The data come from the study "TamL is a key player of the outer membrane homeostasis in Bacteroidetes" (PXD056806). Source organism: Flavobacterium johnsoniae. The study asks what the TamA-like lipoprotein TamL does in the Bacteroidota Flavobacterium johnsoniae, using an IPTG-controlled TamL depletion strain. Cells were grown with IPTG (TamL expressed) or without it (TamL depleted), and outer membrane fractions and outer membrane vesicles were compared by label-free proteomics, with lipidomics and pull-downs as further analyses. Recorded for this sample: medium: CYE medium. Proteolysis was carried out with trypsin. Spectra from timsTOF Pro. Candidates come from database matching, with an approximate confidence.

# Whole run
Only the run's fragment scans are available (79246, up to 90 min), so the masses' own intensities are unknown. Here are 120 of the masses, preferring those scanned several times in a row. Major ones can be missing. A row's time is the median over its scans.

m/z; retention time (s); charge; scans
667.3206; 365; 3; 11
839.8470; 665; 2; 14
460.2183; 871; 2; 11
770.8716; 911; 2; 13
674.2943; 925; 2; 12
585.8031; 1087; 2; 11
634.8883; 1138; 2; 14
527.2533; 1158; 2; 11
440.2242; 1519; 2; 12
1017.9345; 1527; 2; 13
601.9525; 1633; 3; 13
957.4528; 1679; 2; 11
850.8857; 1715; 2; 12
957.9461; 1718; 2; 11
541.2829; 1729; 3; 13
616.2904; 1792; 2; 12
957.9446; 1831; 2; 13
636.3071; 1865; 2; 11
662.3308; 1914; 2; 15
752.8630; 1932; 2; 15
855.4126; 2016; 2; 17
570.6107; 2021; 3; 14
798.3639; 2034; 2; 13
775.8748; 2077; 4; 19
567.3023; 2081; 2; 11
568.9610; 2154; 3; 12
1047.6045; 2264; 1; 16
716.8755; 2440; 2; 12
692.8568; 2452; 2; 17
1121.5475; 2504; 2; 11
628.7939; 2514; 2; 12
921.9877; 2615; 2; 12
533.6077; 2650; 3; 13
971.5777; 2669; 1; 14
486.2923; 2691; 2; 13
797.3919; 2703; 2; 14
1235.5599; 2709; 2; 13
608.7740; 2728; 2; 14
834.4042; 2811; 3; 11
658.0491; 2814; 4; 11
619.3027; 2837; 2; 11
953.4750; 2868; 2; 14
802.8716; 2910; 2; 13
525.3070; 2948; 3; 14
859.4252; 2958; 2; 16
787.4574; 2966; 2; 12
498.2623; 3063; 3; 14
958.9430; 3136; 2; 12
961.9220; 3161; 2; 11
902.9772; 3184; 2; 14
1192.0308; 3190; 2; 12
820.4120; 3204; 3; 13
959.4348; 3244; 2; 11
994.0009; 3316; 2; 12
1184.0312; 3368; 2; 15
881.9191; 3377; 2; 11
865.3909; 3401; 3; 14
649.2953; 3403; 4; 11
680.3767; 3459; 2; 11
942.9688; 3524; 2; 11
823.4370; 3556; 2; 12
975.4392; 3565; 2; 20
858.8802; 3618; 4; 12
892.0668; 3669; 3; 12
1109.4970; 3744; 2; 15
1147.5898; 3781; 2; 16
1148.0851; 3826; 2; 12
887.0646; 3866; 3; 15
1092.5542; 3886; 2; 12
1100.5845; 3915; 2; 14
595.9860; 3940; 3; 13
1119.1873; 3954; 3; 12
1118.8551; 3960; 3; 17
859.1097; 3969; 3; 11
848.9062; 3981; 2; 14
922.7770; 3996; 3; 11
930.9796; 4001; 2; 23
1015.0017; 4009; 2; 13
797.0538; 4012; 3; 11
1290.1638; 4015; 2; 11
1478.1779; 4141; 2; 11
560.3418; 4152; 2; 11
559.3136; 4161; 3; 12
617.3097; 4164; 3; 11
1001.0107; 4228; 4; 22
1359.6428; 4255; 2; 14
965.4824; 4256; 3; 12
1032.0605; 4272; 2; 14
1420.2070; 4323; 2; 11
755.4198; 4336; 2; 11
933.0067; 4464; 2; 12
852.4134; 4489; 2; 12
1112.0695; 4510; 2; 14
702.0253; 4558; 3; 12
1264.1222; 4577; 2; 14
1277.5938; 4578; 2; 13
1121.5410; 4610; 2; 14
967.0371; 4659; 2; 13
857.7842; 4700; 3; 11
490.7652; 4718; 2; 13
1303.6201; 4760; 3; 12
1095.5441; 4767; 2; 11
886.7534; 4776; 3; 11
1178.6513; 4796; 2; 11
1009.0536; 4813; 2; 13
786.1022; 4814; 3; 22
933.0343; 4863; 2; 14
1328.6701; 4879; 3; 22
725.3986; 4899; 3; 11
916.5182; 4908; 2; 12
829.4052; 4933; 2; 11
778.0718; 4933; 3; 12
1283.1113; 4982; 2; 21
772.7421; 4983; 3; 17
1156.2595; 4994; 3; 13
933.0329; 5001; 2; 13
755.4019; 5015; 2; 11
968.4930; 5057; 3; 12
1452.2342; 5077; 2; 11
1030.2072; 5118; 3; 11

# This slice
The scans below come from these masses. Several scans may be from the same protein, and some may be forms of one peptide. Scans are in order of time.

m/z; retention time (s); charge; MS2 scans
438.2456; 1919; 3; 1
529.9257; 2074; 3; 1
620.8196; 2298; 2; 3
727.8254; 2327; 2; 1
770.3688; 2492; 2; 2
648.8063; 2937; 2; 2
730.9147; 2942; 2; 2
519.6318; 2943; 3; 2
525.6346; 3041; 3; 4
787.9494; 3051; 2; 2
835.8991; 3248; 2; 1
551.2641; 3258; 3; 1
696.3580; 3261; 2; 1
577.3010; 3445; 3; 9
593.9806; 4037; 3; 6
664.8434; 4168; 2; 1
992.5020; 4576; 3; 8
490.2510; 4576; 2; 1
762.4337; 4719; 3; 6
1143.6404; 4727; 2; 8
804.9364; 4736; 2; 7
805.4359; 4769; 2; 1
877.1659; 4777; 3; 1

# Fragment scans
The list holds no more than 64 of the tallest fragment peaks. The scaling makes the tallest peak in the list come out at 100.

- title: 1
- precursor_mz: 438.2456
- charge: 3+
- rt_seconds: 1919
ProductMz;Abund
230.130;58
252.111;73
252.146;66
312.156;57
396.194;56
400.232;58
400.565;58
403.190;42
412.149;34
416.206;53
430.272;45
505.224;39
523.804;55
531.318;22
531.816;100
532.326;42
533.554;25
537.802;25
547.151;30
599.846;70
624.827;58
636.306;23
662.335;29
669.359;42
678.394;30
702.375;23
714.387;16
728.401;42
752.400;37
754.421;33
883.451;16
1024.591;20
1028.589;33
Candidates, best first:
  NHNRLFTIAAR | 99%
Annotation:
| m/z | ion |
|---|---|
| 252.111 | b2 |
| 400.232 | y10+++ |
| 400.565 | y10+++ 13C |
| 430.272 | y4 |
| 505.224 | b4-NH3 |
| 531.318 | y5 |
| 599.846 | y10++ |
| 678.394 | y6 |
| 883.451 | b7 |

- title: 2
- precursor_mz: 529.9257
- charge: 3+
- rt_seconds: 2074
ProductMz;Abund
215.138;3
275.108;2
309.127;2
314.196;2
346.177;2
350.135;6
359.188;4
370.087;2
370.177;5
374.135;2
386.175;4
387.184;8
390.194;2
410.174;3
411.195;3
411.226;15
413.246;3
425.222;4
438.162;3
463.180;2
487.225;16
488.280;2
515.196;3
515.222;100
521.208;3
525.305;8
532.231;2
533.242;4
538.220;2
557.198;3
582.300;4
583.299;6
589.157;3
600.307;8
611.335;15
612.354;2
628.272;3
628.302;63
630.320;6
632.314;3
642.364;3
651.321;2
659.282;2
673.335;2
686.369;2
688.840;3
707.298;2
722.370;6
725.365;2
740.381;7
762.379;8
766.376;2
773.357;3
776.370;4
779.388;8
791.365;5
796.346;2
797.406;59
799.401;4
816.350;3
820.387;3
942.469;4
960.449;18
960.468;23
Candidates, best first:
  RGGDEIYGESIYTK | 99%
Annotation:
| m/z | ion |
|---|---|
| 350.135 | YGE internal |
| 386.175 | b4 |
| 387.184 | b7-H2O++ |
| 390.194 | y7-H2O++ |
| 411.226 | y3 |
| 487.225 | a5 |
| 515.222 | b5 |
| 600.307 | a6 |
| 611.335 | y5 |
| 628.302 | b6 |
| 722.370 | y6-H2O |
| 740.381 | y6 |
| 773.357 | b7-H2O |
| 779.388 | y7-H2O |
| 791.365 | b7 |
| 797.406 | y7 |
| 942.469 | y8-H2O |
| 960.468 | y8 |

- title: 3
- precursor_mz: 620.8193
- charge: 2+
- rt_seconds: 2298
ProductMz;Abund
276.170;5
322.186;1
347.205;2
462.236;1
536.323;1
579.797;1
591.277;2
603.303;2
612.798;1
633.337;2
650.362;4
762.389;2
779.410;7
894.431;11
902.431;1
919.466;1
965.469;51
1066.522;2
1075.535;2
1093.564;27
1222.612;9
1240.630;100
Candidates, best first:
  FKADENTIFR | 99%
Annotation:
| m/z | ion |
|---|---|
| 276.170 | b2 |
| 322.186 | y2 |
| 347.205 | b3 |
| 462.236 | b4 |
| 536.323 | y4 |
| 591.277 | b5 |
| 633.337 | y5-NH3 |
| 650.362 | y5 |
| 779.410 | y6 |
| 894.431 | y7 |
| 902.431 | b8-NH3 |
| 965.469 | y8 |
| 1066.522 | b9 |
| 1093.564 | y9 |
| 1240.630 | parent |

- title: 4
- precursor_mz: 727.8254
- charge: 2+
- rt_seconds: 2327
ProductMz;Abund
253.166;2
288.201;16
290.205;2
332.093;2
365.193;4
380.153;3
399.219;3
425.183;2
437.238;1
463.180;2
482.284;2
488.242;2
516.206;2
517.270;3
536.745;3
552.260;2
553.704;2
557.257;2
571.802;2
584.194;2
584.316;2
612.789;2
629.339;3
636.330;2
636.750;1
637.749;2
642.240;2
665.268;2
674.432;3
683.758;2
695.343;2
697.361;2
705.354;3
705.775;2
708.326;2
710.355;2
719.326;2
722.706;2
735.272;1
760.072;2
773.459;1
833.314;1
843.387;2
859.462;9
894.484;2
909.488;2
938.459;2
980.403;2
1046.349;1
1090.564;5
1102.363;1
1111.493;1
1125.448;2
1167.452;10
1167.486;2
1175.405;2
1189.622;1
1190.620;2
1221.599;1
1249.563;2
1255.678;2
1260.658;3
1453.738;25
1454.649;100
Candidates, best first:
  GMYEDRWGGDIR | 90%
Annotation:
| m/z | ion |
|---|---|
| 288.201 | y2 |
| 517.270 | y5 |
| 552.260 | y9++ |
| 719.326 | parent-NH3++ |
| 735.272 | b6-NH3 |
| 859.462 | y7 |
| 1167.452 | b10 |
| 1249.563 | y10-NH3 |
| 1454.649 | parent |

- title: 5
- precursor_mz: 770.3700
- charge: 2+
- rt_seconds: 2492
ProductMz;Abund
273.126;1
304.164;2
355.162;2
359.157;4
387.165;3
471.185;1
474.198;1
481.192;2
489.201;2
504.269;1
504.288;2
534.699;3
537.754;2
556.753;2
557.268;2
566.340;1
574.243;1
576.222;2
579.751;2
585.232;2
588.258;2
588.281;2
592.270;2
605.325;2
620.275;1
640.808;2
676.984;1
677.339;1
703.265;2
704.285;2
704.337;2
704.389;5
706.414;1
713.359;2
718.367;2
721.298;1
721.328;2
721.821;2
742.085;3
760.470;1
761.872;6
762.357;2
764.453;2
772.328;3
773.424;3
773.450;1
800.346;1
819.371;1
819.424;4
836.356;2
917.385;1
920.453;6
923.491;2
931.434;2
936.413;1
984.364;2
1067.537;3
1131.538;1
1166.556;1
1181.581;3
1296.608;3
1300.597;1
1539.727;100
Candidates, best first:
  DKDNFTDVTLSER | 99%
Annotation:
| m/z | ion |
|---|---|
| 304.164 | y2 |
| 359.157 | b3 |
| 504.269 | y4 |
| 592.270 | a5 |
| 605.325 | y5 |
| 620.275 | b5 |
| 704.285 | b6-NH3 |
| 704.337 | y12-NH3++ |
| 704.389 | y6 |
| 721.328 | b6 |
| 819.424 | y7 |
| 836.356 | b7 |
| 917.385 | b8-H2O |
| 920.453 | y8 |
| 1067.537 | y9 |
| 1131.538 | b10-H2O |
| 1181.581 | y10 |
| 1296.608 | y11 |
| 1539.727 | parent |

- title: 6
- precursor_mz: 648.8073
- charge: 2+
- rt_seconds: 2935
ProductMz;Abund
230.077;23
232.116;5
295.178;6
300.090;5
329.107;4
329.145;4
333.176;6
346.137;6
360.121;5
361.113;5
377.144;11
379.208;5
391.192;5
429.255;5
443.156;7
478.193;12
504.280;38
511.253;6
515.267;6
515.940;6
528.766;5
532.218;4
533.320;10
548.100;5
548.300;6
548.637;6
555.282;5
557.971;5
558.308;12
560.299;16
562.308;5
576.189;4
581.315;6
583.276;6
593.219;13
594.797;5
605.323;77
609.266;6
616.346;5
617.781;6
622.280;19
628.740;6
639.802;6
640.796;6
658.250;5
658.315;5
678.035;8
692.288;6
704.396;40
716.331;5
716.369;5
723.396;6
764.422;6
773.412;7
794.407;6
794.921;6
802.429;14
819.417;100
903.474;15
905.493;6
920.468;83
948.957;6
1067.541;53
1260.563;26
Against scan 5, the neutral mass is about 243.13 Da lighter. Recurring here: that scan's y4, y5, y6, y7, y8 and y9. Shifted by that mass: scan 5's b5 to 377.144 (b3 here), b6 to 478.193 (b4 here), b7 to 593.219 (b5 here).
Candidates, best first:
  DNFTDVTLSER | 99%
Annotation:
| m/z | ion |
|---|---|
| 230.077 | b2 |
| 360.121 | b3-NH3 |
| 377.144 | b3 |
| 391.192 | y3 |
| 478.193 | b4 |
| 504.280 | y4 |
| 576.189 | b5-NH3 |
| 593.219 | b5 |
| 605.323 | y5 |
| 639.802 | parent-H2O++ |
| 692.288 | b6 |
| 704.396 | y6 |
| 819.417 | y7 |
| 920.468 | y8 |
| 1067.541 | y9 |

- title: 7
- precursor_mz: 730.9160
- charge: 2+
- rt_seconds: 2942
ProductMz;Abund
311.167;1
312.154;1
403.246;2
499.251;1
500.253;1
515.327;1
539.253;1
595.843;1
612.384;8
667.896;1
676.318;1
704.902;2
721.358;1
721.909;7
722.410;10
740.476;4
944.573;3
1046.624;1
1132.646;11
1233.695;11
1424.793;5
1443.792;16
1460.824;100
Candidates, best first:
  QVTSTGFKPIVQR | 99%
Annotation:
| m/z | ion |
|---|---|
| 311.167 | b3-H2O |
| 312.154 | b3-NH3 |
| 499.251 | b5-H2O |
| 515.327 | y4 |
| 612.384 | y5 |
| 721.358 | b7 |
| 721.909 | parent-H2O++ |
| 722.410 | parent-NH3++ |
| 740.476 | y6 |
| 944.573 | y8 |
| 1132.646 | y10 |
| 1233.695 | y11 |
| 1460.824 | parent |

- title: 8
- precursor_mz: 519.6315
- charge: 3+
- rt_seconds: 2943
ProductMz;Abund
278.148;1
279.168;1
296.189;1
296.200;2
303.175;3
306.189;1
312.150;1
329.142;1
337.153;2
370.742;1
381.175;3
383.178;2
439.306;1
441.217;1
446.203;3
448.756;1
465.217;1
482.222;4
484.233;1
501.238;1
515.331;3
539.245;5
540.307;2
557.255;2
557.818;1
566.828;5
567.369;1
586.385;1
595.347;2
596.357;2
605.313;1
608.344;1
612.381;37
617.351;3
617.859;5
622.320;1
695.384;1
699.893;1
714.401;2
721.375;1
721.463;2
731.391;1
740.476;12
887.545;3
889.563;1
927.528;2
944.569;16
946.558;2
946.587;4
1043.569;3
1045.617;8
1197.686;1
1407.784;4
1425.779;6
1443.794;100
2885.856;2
Compared with scan 7, this peptide measures about 96.06 Da heavier. Recurring here: that scan's y4, y5, y6 and y8.
Candidates, best first:
  IQ[-17.0265]VTSTGFKPIVQR | 70%
  something else | 30%
Annotation:
| m/z | ion |
|---|---|
| 296.200 | a3 |
| 303.175 | y2 |
| 370.742 | y6++ |
| 515.331 | y4 |
| 557.818 | y10-H2O++ |
| 566.828 | y10++ |
| 608.344 | y11-H2O++ |
| 612.381 | y5 |
| 617.351 | y11++ |
| 740.476 | y6 |
| 887.545 | y7 |
| 944.569 | y8 |
| 1045.617 | y9 |
| 1425.779 | y13-H2O |
| 1443.794 | y13 |

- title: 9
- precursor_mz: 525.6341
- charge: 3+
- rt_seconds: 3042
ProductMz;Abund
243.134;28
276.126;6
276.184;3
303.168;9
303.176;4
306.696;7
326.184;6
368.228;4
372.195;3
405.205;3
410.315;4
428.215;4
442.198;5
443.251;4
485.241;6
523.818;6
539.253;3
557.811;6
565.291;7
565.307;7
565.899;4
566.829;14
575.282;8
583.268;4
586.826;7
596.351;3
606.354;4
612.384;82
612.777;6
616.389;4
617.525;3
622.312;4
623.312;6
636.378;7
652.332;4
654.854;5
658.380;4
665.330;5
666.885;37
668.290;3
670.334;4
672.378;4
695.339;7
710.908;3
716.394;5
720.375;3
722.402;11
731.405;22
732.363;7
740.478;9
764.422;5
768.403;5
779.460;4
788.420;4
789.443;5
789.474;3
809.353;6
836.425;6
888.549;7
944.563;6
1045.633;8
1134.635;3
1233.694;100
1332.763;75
Relative to scan 7, the neutral mass is about 114.06 Da heavier. Shared peaks include scan 7's y5, y6, y8 and y11.
Candidates, best first:
  IQ[+0.9840]VTSTGFKPIVQR | 99%
Annotation:
| m/z | ion |
|---|---|
| 243.134 | b2 |
| 303.176 | y2 |
| 306.696 | y5++ |
| 443.251 | b4 |
| 566.829 | y10++ |
| 612.384 | y5 |
| 658.380 | y12-NH3++ |
| 666.885 | y12++ |
| 670.334 | b7-H2O |
| 722.402 | y13-H2O++ |
| 731.405 | y13++ |
| 740.478 | y6 |
| 944.563 | y8 |
| 1233.694 | y11 |
| 1332.763 | y12 |

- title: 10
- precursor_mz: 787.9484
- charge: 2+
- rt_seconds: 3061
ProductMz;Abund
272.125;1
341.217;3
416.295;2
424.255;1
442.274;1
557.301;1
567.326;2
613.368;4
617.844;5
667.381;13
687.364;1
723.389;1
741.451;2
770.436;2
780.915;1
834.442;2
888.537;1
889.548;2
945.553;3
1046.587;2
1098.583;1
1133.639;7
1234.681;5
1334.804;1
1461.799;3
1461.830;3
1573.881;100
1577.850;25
Candidates, best first:
  IQVTSTGFKPIVQ[+0.9840]R | 95%
Annotation:
| m/z | ion |
|---|---|
| 341.217 | b3 |
| 424.255 | b4-H2O |
| 442.274 | b4 |
| 567.326 | y10++ |
| 613.368 | y5 |
| 617.844 | y11++ |
| 667.381 | y12++ |
| 687.364 | b7 |
| 741.451 | y6 |
| 834.442 | b8 |
| 888.537 | y7 |
| 945.553 | y8 |
| 1046.587 | y9 |
| 1133.639 | y10 |
| 1234.681 | y11 |
| 1461.799 | y13 |

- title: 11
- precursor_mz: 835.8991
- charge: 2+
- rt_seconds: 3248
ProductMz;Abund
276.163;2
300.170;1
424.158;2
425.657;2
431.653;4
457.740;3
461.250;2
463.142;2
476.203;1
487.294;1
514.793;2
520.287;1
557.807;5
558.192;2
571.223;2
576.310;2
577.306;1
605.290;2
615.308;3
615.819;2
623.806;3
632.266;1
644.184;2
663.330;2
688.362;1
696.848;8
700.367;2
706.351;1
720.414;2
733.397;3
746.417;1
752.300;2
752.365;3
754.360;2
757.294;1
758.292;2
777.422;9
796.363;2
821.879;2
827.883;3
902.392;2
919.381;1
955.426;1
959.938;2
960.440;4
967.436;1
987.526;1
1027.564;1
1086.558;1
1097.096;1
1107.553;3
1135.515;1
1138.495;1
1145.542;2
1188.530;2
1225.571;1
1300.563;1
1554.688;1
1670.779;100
Candidates, best first:
  YDYN[+0.9840]SIHGSIFTPR | 98%
Annotation:
| m/z | ion |
|---|---|
| 424.158 | b3-H2O |
| 457.740 | y8++ |
| 476.203 | b8++ |
| 520.287 | y4 |
| 557.807 | y10++ |
| 615.308 | y11++ |
| 696.848 | y12++ |
| 720.414 | y6 |
| 754.360 | y13++ |
| 757.294 | b6 |
| 777.422 | y7 |
| 1027.564 | y9 |
| 1670.779 | parent |

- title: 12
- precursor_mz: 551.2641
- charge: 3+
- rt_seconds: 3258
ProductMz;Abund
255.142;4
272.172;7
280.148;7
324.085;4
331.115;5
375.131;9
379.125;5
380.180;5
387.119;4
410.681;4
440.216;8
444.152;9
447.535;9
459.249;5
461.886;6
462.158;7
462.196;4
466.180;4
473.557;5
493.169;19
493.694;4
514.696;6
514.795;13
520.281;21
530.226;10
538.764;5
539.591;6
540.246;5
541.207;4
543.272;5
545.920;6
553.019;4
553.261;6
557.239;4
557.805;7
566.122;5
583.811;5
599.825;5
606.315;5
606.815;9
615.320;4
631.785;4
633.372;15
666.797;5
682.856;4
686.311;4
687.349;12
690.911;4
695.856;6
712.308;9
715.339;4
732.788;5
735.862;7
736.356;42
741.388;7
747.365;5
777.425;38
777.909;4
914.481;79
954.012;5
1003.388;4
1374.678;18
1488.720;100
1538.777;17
Against scan 11, the neutral mass is about 19.01 Da lighter. The peaks in common include scan 11's y4 and y7. Moved by the same mass, divided by the ion's charge: that scan's y12++ to 687.349.
Candidates, best first:
  YDYNS[-18.0106]IHGSIFTPR | 55%
  YD[-18.0106]YNSIHGSIFTPR | 10%
  something else | 35%
The fragments leave the site open.
Annotation for the leading candidate:
| m/z | ion |
|---|---|
| 255.142 | y2-NH3 |
| 272.172 | y2 |
| 462.158 | DYNS[-18.0106] internal |
| 520.281 | y4 |
| 631.785 | b11-NH3++ |
| 633.372 | y5 |
| 687.349 | y12++ |
| 735.862 | y13-H2O++ |
| 736.356 | y13-NH3++ |
| 777.425 | y7 |
| 914.481 | y8 |
| 1488.720 | y13 |

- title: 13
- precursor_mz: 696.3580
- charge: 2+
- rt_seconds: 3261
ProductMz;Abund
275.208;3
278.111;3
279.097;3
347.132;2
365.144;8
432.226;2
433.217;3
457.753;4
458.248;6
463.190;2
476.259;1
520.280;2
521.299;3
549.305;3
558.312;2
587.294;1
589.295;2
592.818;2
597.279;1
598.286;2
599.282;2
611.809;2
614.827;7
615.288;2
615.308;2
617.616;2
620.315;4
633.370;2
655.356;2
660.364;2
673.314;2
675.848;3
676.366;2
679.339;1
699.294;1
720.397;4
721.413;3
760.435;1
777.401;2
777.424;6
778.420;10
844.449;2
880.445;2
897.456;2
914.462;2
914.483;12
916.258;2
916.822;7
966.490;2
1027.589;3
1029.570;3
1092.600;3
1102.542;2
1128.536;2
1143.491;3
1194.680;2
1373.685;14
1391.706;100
Relative to scan 11, this peptide measures about 279.08 Da lighter. Shared peaks include scan 11's y4 and y7. Moved by the same mass, divided by the ion's charge: scan 11's y13++ to 614.827 (y11++ here).
Candidates, best first:
  YNSIHGSIFTPR | 99%
Annotation:
| m/z | ion |
|---|---|
| 278.111 | b2 |
| 347.132 | b3-H2O |
| 365.144 | b3 |
| 457.753 | y8++ |
| 520.280 | y4 |
| 587.294 | a5 |
| 597.279 | b5-H2O |
| 614.827 | y11++ |
| 615.288 | b5 |
| 633.370 | y5 |
| 720.397 | y6 |
| 777.424 | y7 |
| 897.456 | y8-NH3 |
| 914.483 | y8 |
| 1027.589 | y9 |
| 1102.542 | b10-H2O |
| 1391.706 | parent |

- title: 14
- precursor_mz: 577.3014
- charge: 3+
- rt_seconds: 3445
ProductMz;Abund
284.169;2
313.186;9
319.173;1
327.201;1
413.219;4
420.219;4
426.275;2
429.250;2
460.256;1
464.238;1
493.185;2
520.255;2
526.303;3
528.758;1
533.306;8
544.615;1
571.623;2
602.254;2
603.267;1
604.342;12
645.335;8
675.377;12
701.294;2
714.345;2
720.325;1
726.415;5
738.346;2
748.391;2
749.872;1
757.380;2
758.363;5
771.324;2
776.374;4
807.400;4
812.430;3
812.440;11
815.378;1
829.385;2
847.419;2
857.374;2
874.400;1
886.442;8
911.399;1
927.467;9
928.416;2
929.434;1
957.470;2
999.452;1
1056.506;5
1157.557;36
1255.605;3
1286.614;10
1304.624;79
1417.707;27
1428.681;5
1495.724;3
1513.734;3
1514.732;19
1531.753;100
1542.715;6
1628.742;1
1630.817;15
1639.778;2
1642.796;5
Candidates, best first:
  VVNLFTEDHAALTGSR | 99%
Annotation:
| m/z | ion |
|---|---|
| 313.186 | b3 |
| 319.173 | y3 |
| 327.201 | VNL internal |
| 420.219 | y4 |
| 426.275 | b4 |
| 464.238 | y9++ |
| 528.758 | y10++ |
| 533.306 | y5 |
| 571.623 | parent-NH3+++ |
| 604.342 | y6 |
| 675.377 | y7 |
| 757.380 | y14-H2O++ |
| 807.400 | y15-NH3++ |
| 812.440 | y8 |
| 927.467 | y9 |
| 1056.506 | y10 |
| 1157.557 | y11 |
| 1286.614 | y12-H2O |
| 1304.624 | y12 |
| 1417.707 | y13 |
| 1513.734 | y14-H2O |
| 1514.732 | y14-NH3 |
| 1531.753 | y14 |
| 1630.817 | y15 |
Apparently also in the isolation window: KAM[+15.9949]LANMAC[+57.0215]SLIEHK [z=3] - b4 460.256, b6 645.335, y6 726.415, b8 847.419, y7 886.442

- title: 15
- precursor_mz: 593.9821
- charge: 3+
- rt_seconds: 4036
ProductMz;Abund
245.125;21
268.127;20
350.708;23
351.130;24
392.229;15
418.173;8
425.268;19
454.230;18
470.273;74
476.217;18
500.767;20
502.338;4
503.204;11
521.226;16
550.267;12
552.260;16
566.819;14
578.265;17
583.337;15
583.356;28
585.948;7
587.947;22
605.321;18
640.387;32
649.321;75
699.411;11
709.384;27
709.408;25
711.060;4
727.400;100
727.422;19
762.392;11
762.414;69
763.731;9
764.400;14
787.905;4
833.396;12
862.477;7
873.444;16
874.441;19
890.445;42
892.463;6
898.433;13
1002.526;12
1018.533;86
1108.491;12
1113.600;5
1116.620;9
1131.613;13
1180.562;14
Candidates, best first:
  RAELIGSYQLPFEEK | 99%
Annotation:
| m/z | ion |
|---|---|
| 268.127 | y4-NH3++ |
| 470.273 | b4 |
| 500.767 | b9-H2O++ |
| 552.260 | y4 |
| 583.356 | b5 |
| 640.387 | b6 |
| 649.321 | y5 |
| 699.411 | a7 |
| 709.408 | b7-H2O |
| 727.400 | b7 |
| 762.414 | y6 |
| 873.444 | b8-NH3 |
| 890.445 | y7 |
| 1018.533 | b9 |
| 1113.600 | b10-H2O |
| 1131.613 | b10 |
| 1180.562 | y10-NH3 |

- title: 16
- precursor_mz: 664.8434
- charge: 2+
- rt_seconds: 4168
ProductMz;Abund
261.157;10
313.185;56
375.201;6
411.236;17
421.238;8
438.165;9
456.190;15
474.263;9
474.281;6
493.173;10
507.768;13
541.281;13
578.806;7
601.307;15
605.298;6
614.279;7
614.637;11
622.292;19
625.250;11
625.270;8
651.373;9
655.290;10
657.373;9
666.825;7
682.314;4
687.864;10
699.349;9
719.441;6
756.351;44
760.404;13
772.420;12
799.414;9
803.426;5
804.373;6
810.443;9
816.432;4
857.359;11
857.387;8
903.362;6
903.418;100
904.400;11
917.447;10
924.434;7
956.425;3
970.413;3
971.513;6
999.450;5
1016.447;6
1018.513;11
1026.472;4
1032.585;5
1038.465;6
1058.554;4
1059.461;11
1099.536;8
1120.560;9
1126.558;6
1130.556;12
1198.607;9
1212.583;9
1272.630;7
Relative to scan 14, the neutral mass is about 401.21 Da lighter. The peaks in common include scan 14's b3. Shifted by that mass: scan 14's y8 to 411.236 (y4 here), y11 to 756.351 (y7 here), y12 to 903.418 (y8 here), y14 to 1130.556 (y10 here).
Candidates, best first:
  VVNLFTEDHAAL | 99%
Annotation:
| m/z | ion |
|---|---|
| 313.185 | b3 |
| 375.201 | NLF internal |
| 411.236 | y4 |
| 657.373 | b6-NH3 |
| 756.351 | y7 |
| 803.426 | b7 |
| 903.418 | y8 |
| 1126.558 | b10 |
| 1130.556 | y10 |
| 1212.583 | y11-NH3 |

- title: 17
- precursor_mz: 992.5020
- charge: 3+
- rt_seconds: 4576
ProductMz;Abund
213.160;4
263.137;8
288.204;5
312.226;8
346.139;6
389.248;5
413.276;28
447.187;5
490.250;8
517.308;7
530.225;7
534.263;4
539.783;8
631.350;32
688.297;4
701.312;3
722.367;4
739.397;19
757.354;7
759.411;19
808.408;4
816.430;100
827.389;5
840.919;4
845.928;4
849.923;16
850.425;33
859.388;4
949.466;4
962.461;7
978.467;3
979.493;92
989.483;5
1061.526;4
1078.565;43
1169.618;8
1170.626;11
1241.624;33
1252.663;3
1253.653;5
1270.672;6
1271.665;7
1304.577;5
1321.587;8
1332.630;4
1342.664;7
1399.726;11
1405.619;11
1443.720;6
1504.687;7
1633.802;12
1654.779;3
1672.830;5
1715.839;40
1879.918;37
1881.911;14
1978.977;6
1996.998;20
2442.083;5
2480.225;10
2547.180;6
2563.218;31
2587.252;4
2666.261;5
Candidates, best first:
  VLVTPDNPYGLTFDTTYVYGQNQTIR | 99%
Annotation:
| m/z | ion |
|---|---|
| 213.160 | b2 |
| 263.137 | YV internal |
| 288.204 | y2 |
| 312.226 | b3 |
| 389.248 | y3 |
| 413.276 | b4 |
| 490.250 | y8++ |
| 517.308 | y4 |
| 539.783 | y9++ |
| 631.350 | y5 |
| 722.367 | y12++ |
| 739.397 | b7 |
| 759.411 | y6 |
| 816.430 | y7 |
| 962.461 | y8-NH3 |
| 979.493 | y8 |
| 1061.526 | y9-NH3 |
| 1078.565 | y9 |
| 1169.618 | b11 |
| 1170.626 | b11 13C |
| 1241.624 | y10 |
| 1252.663 | b12-H2O |
| 1253.653 | b12-NH3 |
| 1270.672 | b12 |
| 1271.665 | b12 13C |
| 1332.630 | y23++ |
| 1342.664 | y11 |
| 1399.726 | b13-H2O |
| 1443.720 | y12 |
| 1633.802 | b15 |
| 1879.918 | b17-H2O |
| 1978.977 | b18-H2O |
| 1996.998 | b18 |
| 2563.218 | y22 |
| 2587.252 | b23 |

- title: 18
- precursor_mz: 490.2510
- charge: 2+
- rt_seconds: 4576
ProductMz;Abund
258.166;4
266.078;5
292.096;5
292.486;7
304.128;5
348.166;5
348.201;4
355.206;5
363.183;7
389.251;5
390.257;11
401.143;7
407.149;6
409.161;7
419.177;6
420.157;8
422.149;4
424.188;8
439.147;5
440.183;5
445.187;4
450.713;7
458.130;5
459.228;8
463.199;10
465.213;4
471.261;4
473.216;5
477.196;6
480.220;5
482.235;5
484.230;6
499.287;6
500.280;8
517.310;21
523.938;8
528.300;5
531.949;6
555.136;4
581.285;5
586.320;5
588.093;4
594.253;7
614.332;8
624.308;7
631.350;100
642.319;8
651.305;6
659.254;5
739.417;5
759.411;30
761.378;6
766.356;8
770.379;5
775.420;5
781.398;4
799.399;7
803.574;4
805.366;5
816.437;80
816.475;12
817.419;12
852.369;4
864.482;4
Against scan 17, this peptide measures about 1996.00 Da lighter. Shared peaks include that scan's y3, y4, y5, y6 and y7.
Candidates, best first:
  YGQNQTIR | 99%
Annotation:
| m/z | ion |
|---|---|
| 389.251 | y3 |
| 445.187 | b4-H2O |
| 463.199 | b4 |
| 500.280 | y4-NH3 |
| 517.310 | y4 |
| 614.332 | y5-NH3 |
| 631.350 | y5 |
| 759.411 | y6 |
| 799.399 | y7-NH3 |
| 816.437 | y7 |

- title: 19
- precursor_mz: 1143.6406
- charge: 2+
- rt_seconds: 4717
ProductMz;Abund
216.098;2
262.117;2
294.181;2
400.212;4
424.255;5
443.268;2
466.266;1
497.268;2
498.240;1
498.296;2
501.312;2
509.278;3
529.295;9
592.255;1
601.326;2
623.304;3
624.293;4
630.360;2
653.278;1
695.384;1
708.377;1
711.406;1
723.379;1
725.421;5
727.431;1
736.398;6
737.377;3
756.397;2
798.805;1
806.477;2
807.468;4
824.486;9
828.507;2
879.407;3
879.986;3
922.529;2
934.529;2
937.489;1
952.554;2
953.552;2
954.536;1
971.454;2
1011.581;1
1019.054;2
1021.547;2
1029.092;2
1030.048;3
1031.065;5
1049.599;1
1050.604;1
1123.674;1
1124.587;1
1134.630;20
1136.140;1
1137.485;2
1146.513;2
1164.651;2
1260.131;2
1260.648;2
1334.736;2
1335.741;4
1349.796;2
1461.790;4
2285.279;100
Candidates, best first:
  IITNSPVVQGIN[+0.9840]ISLLNTNFK | 40%
  IITNSPVVQGINISLLNTNFK via the M+1 peak | 30%
  IITNSPVVQGINISLLN[+0.9840]TNFK | 15%
  something else | 15%
Annotation for the leading candidate:
| m/z | ion |
|---|---|
| 294.181 | y2 |
| 424.255 | b4-H2O |
| 509.278 | y4 |
| 529.295 | b5 |
| 623.304 | y5 |
| 630.360 | y11-H2O++ |
| 723.379 | y13-NH3++ |
| 725.421 | b7 |
| 736.398 | y6 |
| 806.477 | b8-H2O |
| 807.468 | b8-NH3 |
| 824.486 | b8 |
| 934.529 | b9-H2O |
| 952.554 | b9 |
| 953.552 | b9 13C |
| 1021.547 | y19-H2O++ |
| 1049.599 | y9 |
| 1050.604 | y9 13C |
| 1134.630 | parent-H2O++ |
| 1334.736 | y12 |
| 1335.741 | y12 13C |

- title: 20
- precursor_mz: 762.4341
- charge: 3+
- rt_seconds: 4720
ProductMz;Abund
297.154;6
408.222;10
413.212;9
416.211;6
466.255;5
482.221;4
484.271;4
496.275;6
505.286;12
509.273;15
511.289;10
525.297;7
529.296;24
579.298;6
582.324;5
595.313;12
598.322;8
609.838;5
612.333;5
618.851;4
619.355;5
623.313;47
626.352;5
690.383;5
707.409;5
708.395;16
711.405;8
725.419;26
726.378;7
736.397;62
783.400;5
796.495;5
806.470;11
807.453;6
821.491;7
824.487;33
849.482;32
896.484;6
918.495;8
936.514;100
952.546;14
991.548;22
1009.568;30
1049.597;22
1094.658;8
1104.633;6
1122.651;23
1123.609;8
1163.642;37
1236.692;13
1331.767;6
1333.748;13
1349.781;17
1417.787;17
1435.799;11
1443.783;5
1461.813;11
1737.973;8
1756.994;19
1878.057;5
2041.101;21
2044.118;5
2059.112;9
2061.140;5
Candidates, best first:
  IITNSPVVQGINISLLNTNFK | 99%
Annotation:
| m/z | ion |
|---|---|
| 408.222 | y3 |
| 413.212 | QGIN internal |
| 416.211 | ITNS internal |
| 509.273 | y4 |
| 511.289 | b5-H2O |
| 525.297 | y9++ |
| 529.296 | b5 |
| 582.324 | y10++ |
| 623.313 | y5 |
| 626.352 | b6 |
| 707.409 | b7-H2O |
| 708.395 | b7-NH3 |
| 725.419 | b7 |
| 736.397 | y6 |
| 796.495 | a8 |
| 806.470 | b8-H2O |
| 807.453 | b8-NH3 |
| 824.487 | b8 |
| 849.482 | y7 |
| 918.495 | y8-H2O |
| 936.514 | y8 |
| 952.546 | b9 |
| 991.548 | b10-H2O |
| 1009.568 | b10 |
| 1049.597 | y9 |
| 1094.658 | a11 |
| 1104.633 | b11-H2O |
| 1122.651 | b11 |
| 1163.642 | y10 |
| 1236.692 | b12 |
| 1331.767 | b13-H2O |
| 1333.748 | y12 |
| 1349.781 | b13 |
| 1443.783 | y13-H2O |
| 1461.813 | y13 |
| 1756.994 | y16 |
| 1878.057 | b18 |
| 2041.101 | y19-H2O |
| 2059.112 | y19 |

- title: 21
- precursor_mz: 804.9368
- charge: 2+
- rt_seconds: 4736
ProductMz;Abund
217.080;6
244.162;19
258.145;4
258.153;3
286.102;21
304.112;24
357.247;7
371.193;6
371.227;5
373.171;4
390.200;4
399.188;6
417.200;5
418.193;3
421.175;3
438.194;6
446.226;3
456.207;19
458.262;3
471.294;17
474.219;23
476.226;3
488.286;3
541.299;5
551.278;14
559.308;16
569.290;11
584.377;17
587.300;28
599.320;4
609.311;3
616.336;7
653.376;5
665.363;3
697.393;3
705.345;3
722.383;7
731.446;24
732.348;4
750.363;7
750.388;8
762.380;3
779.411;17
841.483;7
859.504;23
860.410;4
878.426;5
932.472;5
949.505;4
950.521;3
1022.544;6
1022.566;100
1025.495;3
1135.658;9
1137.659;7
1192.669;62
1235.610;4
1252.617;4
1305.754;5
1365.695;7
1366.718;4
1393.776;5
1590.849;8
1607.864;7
Candidates, best first:
  TDSLGIYQFLNIPK | 99%
Annotation:
| m/z | ion |
|---|---|
| 217.080 | b2 |
| 244.162 | y2 |
| 258.145 | SLG internal |
| 286.102 | b3-H2O |
| 304.112 | b3 |
| 357.247 | y3 |
| 371.227 | SLGI internal |
| 373.171 | DSLG internal |
| 399.188 | b4-H2O |
| 417.200 | b4 |
| 446.226 | a5 |
| 456.207 | b5-H2O |
| 471.294 | y4 |
| 474.219 | b5 |
| 488.286 | FLNI internal |
| 559.308 | a6 |
| 569.290 | b6-H2O |
| 584.377 | y5 |
| 587.300 | b6 |
| 653.376 | y11++ |
| 731.446 | y6 |
| 732.348 | b7-H2O |
| 750.363 | b7 |
| 859.504 | y7 |
| 860.410 | b8-H2O |
| 878.426 | b8 |
| 1022.566 | y8 |
| 1025.495 | b9 |
| 1135.658 | y9 |
| 1192.669 | y10 |
| 1235.610 | b11-NH3 |
| 1252.617 | b11 |
| 1305.754 | y11 |
| 1365.695 | b12 |

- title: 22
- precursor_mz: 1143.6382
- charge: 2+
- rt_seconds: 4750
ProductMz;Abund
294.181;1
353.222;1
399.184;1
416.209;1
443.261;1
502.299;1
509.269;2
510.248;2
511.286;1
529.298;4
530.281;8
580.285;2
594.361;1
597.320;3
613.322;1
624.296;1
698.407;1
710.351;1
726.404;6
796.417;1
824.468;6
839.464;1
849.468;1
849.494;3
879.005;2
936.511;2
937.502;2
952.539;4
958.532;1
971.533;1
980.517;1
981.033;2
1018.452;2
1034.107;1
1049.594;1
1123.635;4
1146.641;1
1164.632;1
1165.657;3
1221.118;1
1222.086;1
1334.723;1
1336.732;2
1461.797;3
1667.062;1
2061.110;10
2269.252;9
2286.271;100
Candidates, best first:
  IITNSPVVQGIN[+0.9840]ISLLNTNFK | 45%
  IITN[+0.9840]SPVVQGINISLLNTNFK | 25%
  something else | 30%
The fragments leave the site open.
Annotation for the leading candidate:
| m/z | ion |
|---|---|
| 294.181 | y2 |
| 509.269 | y4 |
| 511.286 | b5-H2O |
| 529.298 | b5 |
| 849.494 | y7 |
| 936.511 | y8 |
| 952.539 | b9 |
| 1049.594 | y9 |
| 1164.632 | y10 |
| 1334.723 | y12 |
| 2286.271 | parent |

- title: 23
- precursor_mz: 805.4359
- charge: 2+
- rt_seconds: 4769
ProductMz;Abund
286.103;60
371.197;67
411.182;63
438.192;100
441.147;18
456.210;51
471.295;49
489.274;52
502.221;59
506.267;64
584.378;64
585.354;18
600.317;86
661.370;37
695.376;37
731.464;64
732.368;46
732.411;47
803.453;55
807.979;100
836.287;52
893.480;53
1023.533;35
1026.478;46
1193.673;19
Candidates, best first:
  TDSLGIYQFLNIPK via the M+1 peak | 40%
  something else | 60%
Annotation:
| m/z | ion |
|---|---|
| 286.103 | b3-H2O |
| 456.210 | b5-H2O |
| 471.295 | y4 |
| 584.378 | y5 |
| 732.368 | b7-H2O |

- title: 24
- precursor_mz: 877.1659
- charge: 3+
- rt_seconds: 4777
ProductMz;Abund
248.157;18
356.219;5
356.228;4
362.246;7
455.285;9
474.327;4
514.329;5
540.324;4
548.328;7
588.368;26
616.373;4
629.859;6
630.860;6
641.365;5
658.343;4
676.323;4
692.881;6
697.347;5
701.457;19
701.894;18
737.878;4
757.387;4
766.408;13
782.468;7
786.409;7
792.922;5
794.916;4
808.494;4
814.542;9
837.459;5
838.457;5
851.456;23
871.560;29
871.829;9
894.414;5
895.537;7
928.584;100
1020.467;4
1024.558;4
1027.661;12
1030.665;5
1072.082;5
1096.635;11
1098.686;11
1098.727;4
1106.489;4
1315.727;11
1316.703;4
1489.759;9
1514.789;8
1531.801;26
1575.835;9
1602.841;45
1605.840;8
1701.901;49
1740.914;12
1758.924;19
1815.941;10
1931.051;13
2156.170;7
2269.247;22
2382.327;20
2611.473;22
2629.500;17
Candidates, best first:
  IEIVKGPASSLYGSEAVGGLINIITK | 99%
Annotation:
| m/z | ion |
|---|---|
| 248.157 | y2 |
| 356.219 | b3 |
| 455.285 | b4 |
| 474.327 | y4 |
| 514.329 | y10++ |
| 548.328 | b11++ |
| 588.368 | y5 |
| 629.859 | b12++ |
| 692.881 | b14-H2O++ |
| 701.457 | y6 |
| 701.894 | b14++ |
| 757.387 | b15-H2O++ |
| 766.408 | b15++ |
| 792.922 | b16-H2O++ |
| 808.494 | b8 |
| 814.542 | y7 |
| 851.456 | b17++ |
| 871.560 | y8 |
| 895.537 | b9 |
| 928.584 | y9 |
| 1027.661 | y10 |
| 1098.686 | y11 |
| 1315.727 | b13 |
| 1514.789 | b15-NH3 |
| 1531.801 | b15 |
| 1602.841 | b16 |
| 1701.901 | b17 |
| 1740.914 | b18-H2O |
| 1758.924 | b18 |
| 1815.941 | b19 |
| 2156.170 | b22 |
| 2269.247 | b23 |
| 2382.327 | b24 |
| 2629.500 | parent |

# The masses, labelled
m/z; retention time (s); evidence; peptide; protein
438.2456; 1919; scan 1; NHNRLFTIAAR; TonB-dependent receptor, plug (A5FLE9)
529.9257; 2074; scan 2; RGGDEIYGESIYTK; TonB-dependent receptor, plug (A5FLE9)
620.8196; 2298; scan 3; FKADENTIFR; TonB-dependent receptor, plug (A5FLE9)
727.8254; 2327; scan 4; GMYEDRWGGDIR; TonB-dependent receptor, plug (A5FLE9)
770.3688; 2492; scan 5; DKDNFTDVTLSER; TonB-dependent receptor, plug (A5FLE9)
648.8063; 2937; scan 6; DNFTDVTLSER; TonB-dependent receptor, plug (A5FLE9)
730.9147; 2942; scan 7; QVTSTGFKPIVQR; TonB-dependent receptor, plug (A5FLE9)
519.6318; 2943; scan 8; IQ[-17.0265]VTSTGFKPIVQR (uncertain); TonB-dependent receptor, plug (A5FLE9), if the peptide is right
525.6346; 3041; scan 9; IQ[+0.9840]VTSTGFKPIVQR; TonB-dependent receptor, plug (A5FLE9)
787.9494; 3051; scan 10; IQVTSTGFKPIVQ[+0.9840]R; TonB-dependent receptor, plug (A5FLE9)
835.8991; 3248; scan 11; YDYN[+0.9840]SIHGSIFTPR; TonB-dependent receptor, plug (A5FLE9)
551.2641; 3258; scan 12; YDYNS[-18.0106]IHGSIFTPR (uncertain); TonB-dependent receptor, plug (A5FLE9), if the peptide is right
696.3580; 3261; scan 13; YNSIHGSIFTPR; TonB-dependent receptor, plug (A5FLE9)
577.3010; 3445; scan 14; VVNLFTEDHAALTGSR; TonB-dependent receptor, plug (A5FLE9)
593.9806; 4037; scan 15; RAELIGSYQLPFEEK; TonB-dependent receptor, plug (A5FLE9)
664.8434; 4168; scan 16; VVNLFTEDHAAL; TonB-dependent receptor, plug (A5FLE9)
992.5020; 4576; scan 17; VLVTPDNPYGLTFDTTYVYGQNQTIR; TonB-dependent receptor, plug (A5FLE9)
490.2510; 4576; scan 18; YGQNQTIR; TonB-dependent receptor, plug (A5FLE9)
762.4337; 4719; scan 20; IITNSPVVQGINISLLNTNFK; TonB-dependent receptor, plug (A5FLE9)
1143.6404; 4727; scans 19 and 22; IITNSPVVQGIN[+0.9840]ISLLNTNFK (only a guess); TonB-dependent receptor, plug (A5FLE9), if the peptide is right
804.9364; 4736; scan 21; TDSLGIYQFLNIPK; TonB-dependent receptor, plug (A5FLE9)
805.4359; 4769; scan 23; TDSLGIYQFLNIPK via the M+1 peak (only a guess); TonB-dependent receptor, plug (A5FLE9), if the peptide is right
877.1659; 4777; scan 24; IEIVKGPASSLYGSEAVGGLINIITK; TonB-dependent receptor, plug (A5FLE9)

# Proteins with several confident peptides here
- Scans 1, 2, 3, 4, 5, 6, 7, 9, 10, 11, 13, 14, 15, 16, 17, 18, 19, 20, 21 and 24: 18 peptides of TonB-dependent receptor, plug (Fjoh_0928, A5FLE9). These scans cover residues 25-45, 48-61, 66-79, 202-227, 279-291, 303-325, 331-359, 451-464, 469-478, 487-502 and 715-740 of its 750 residues. Scans 8, 12, 22 and 23 may belong here too.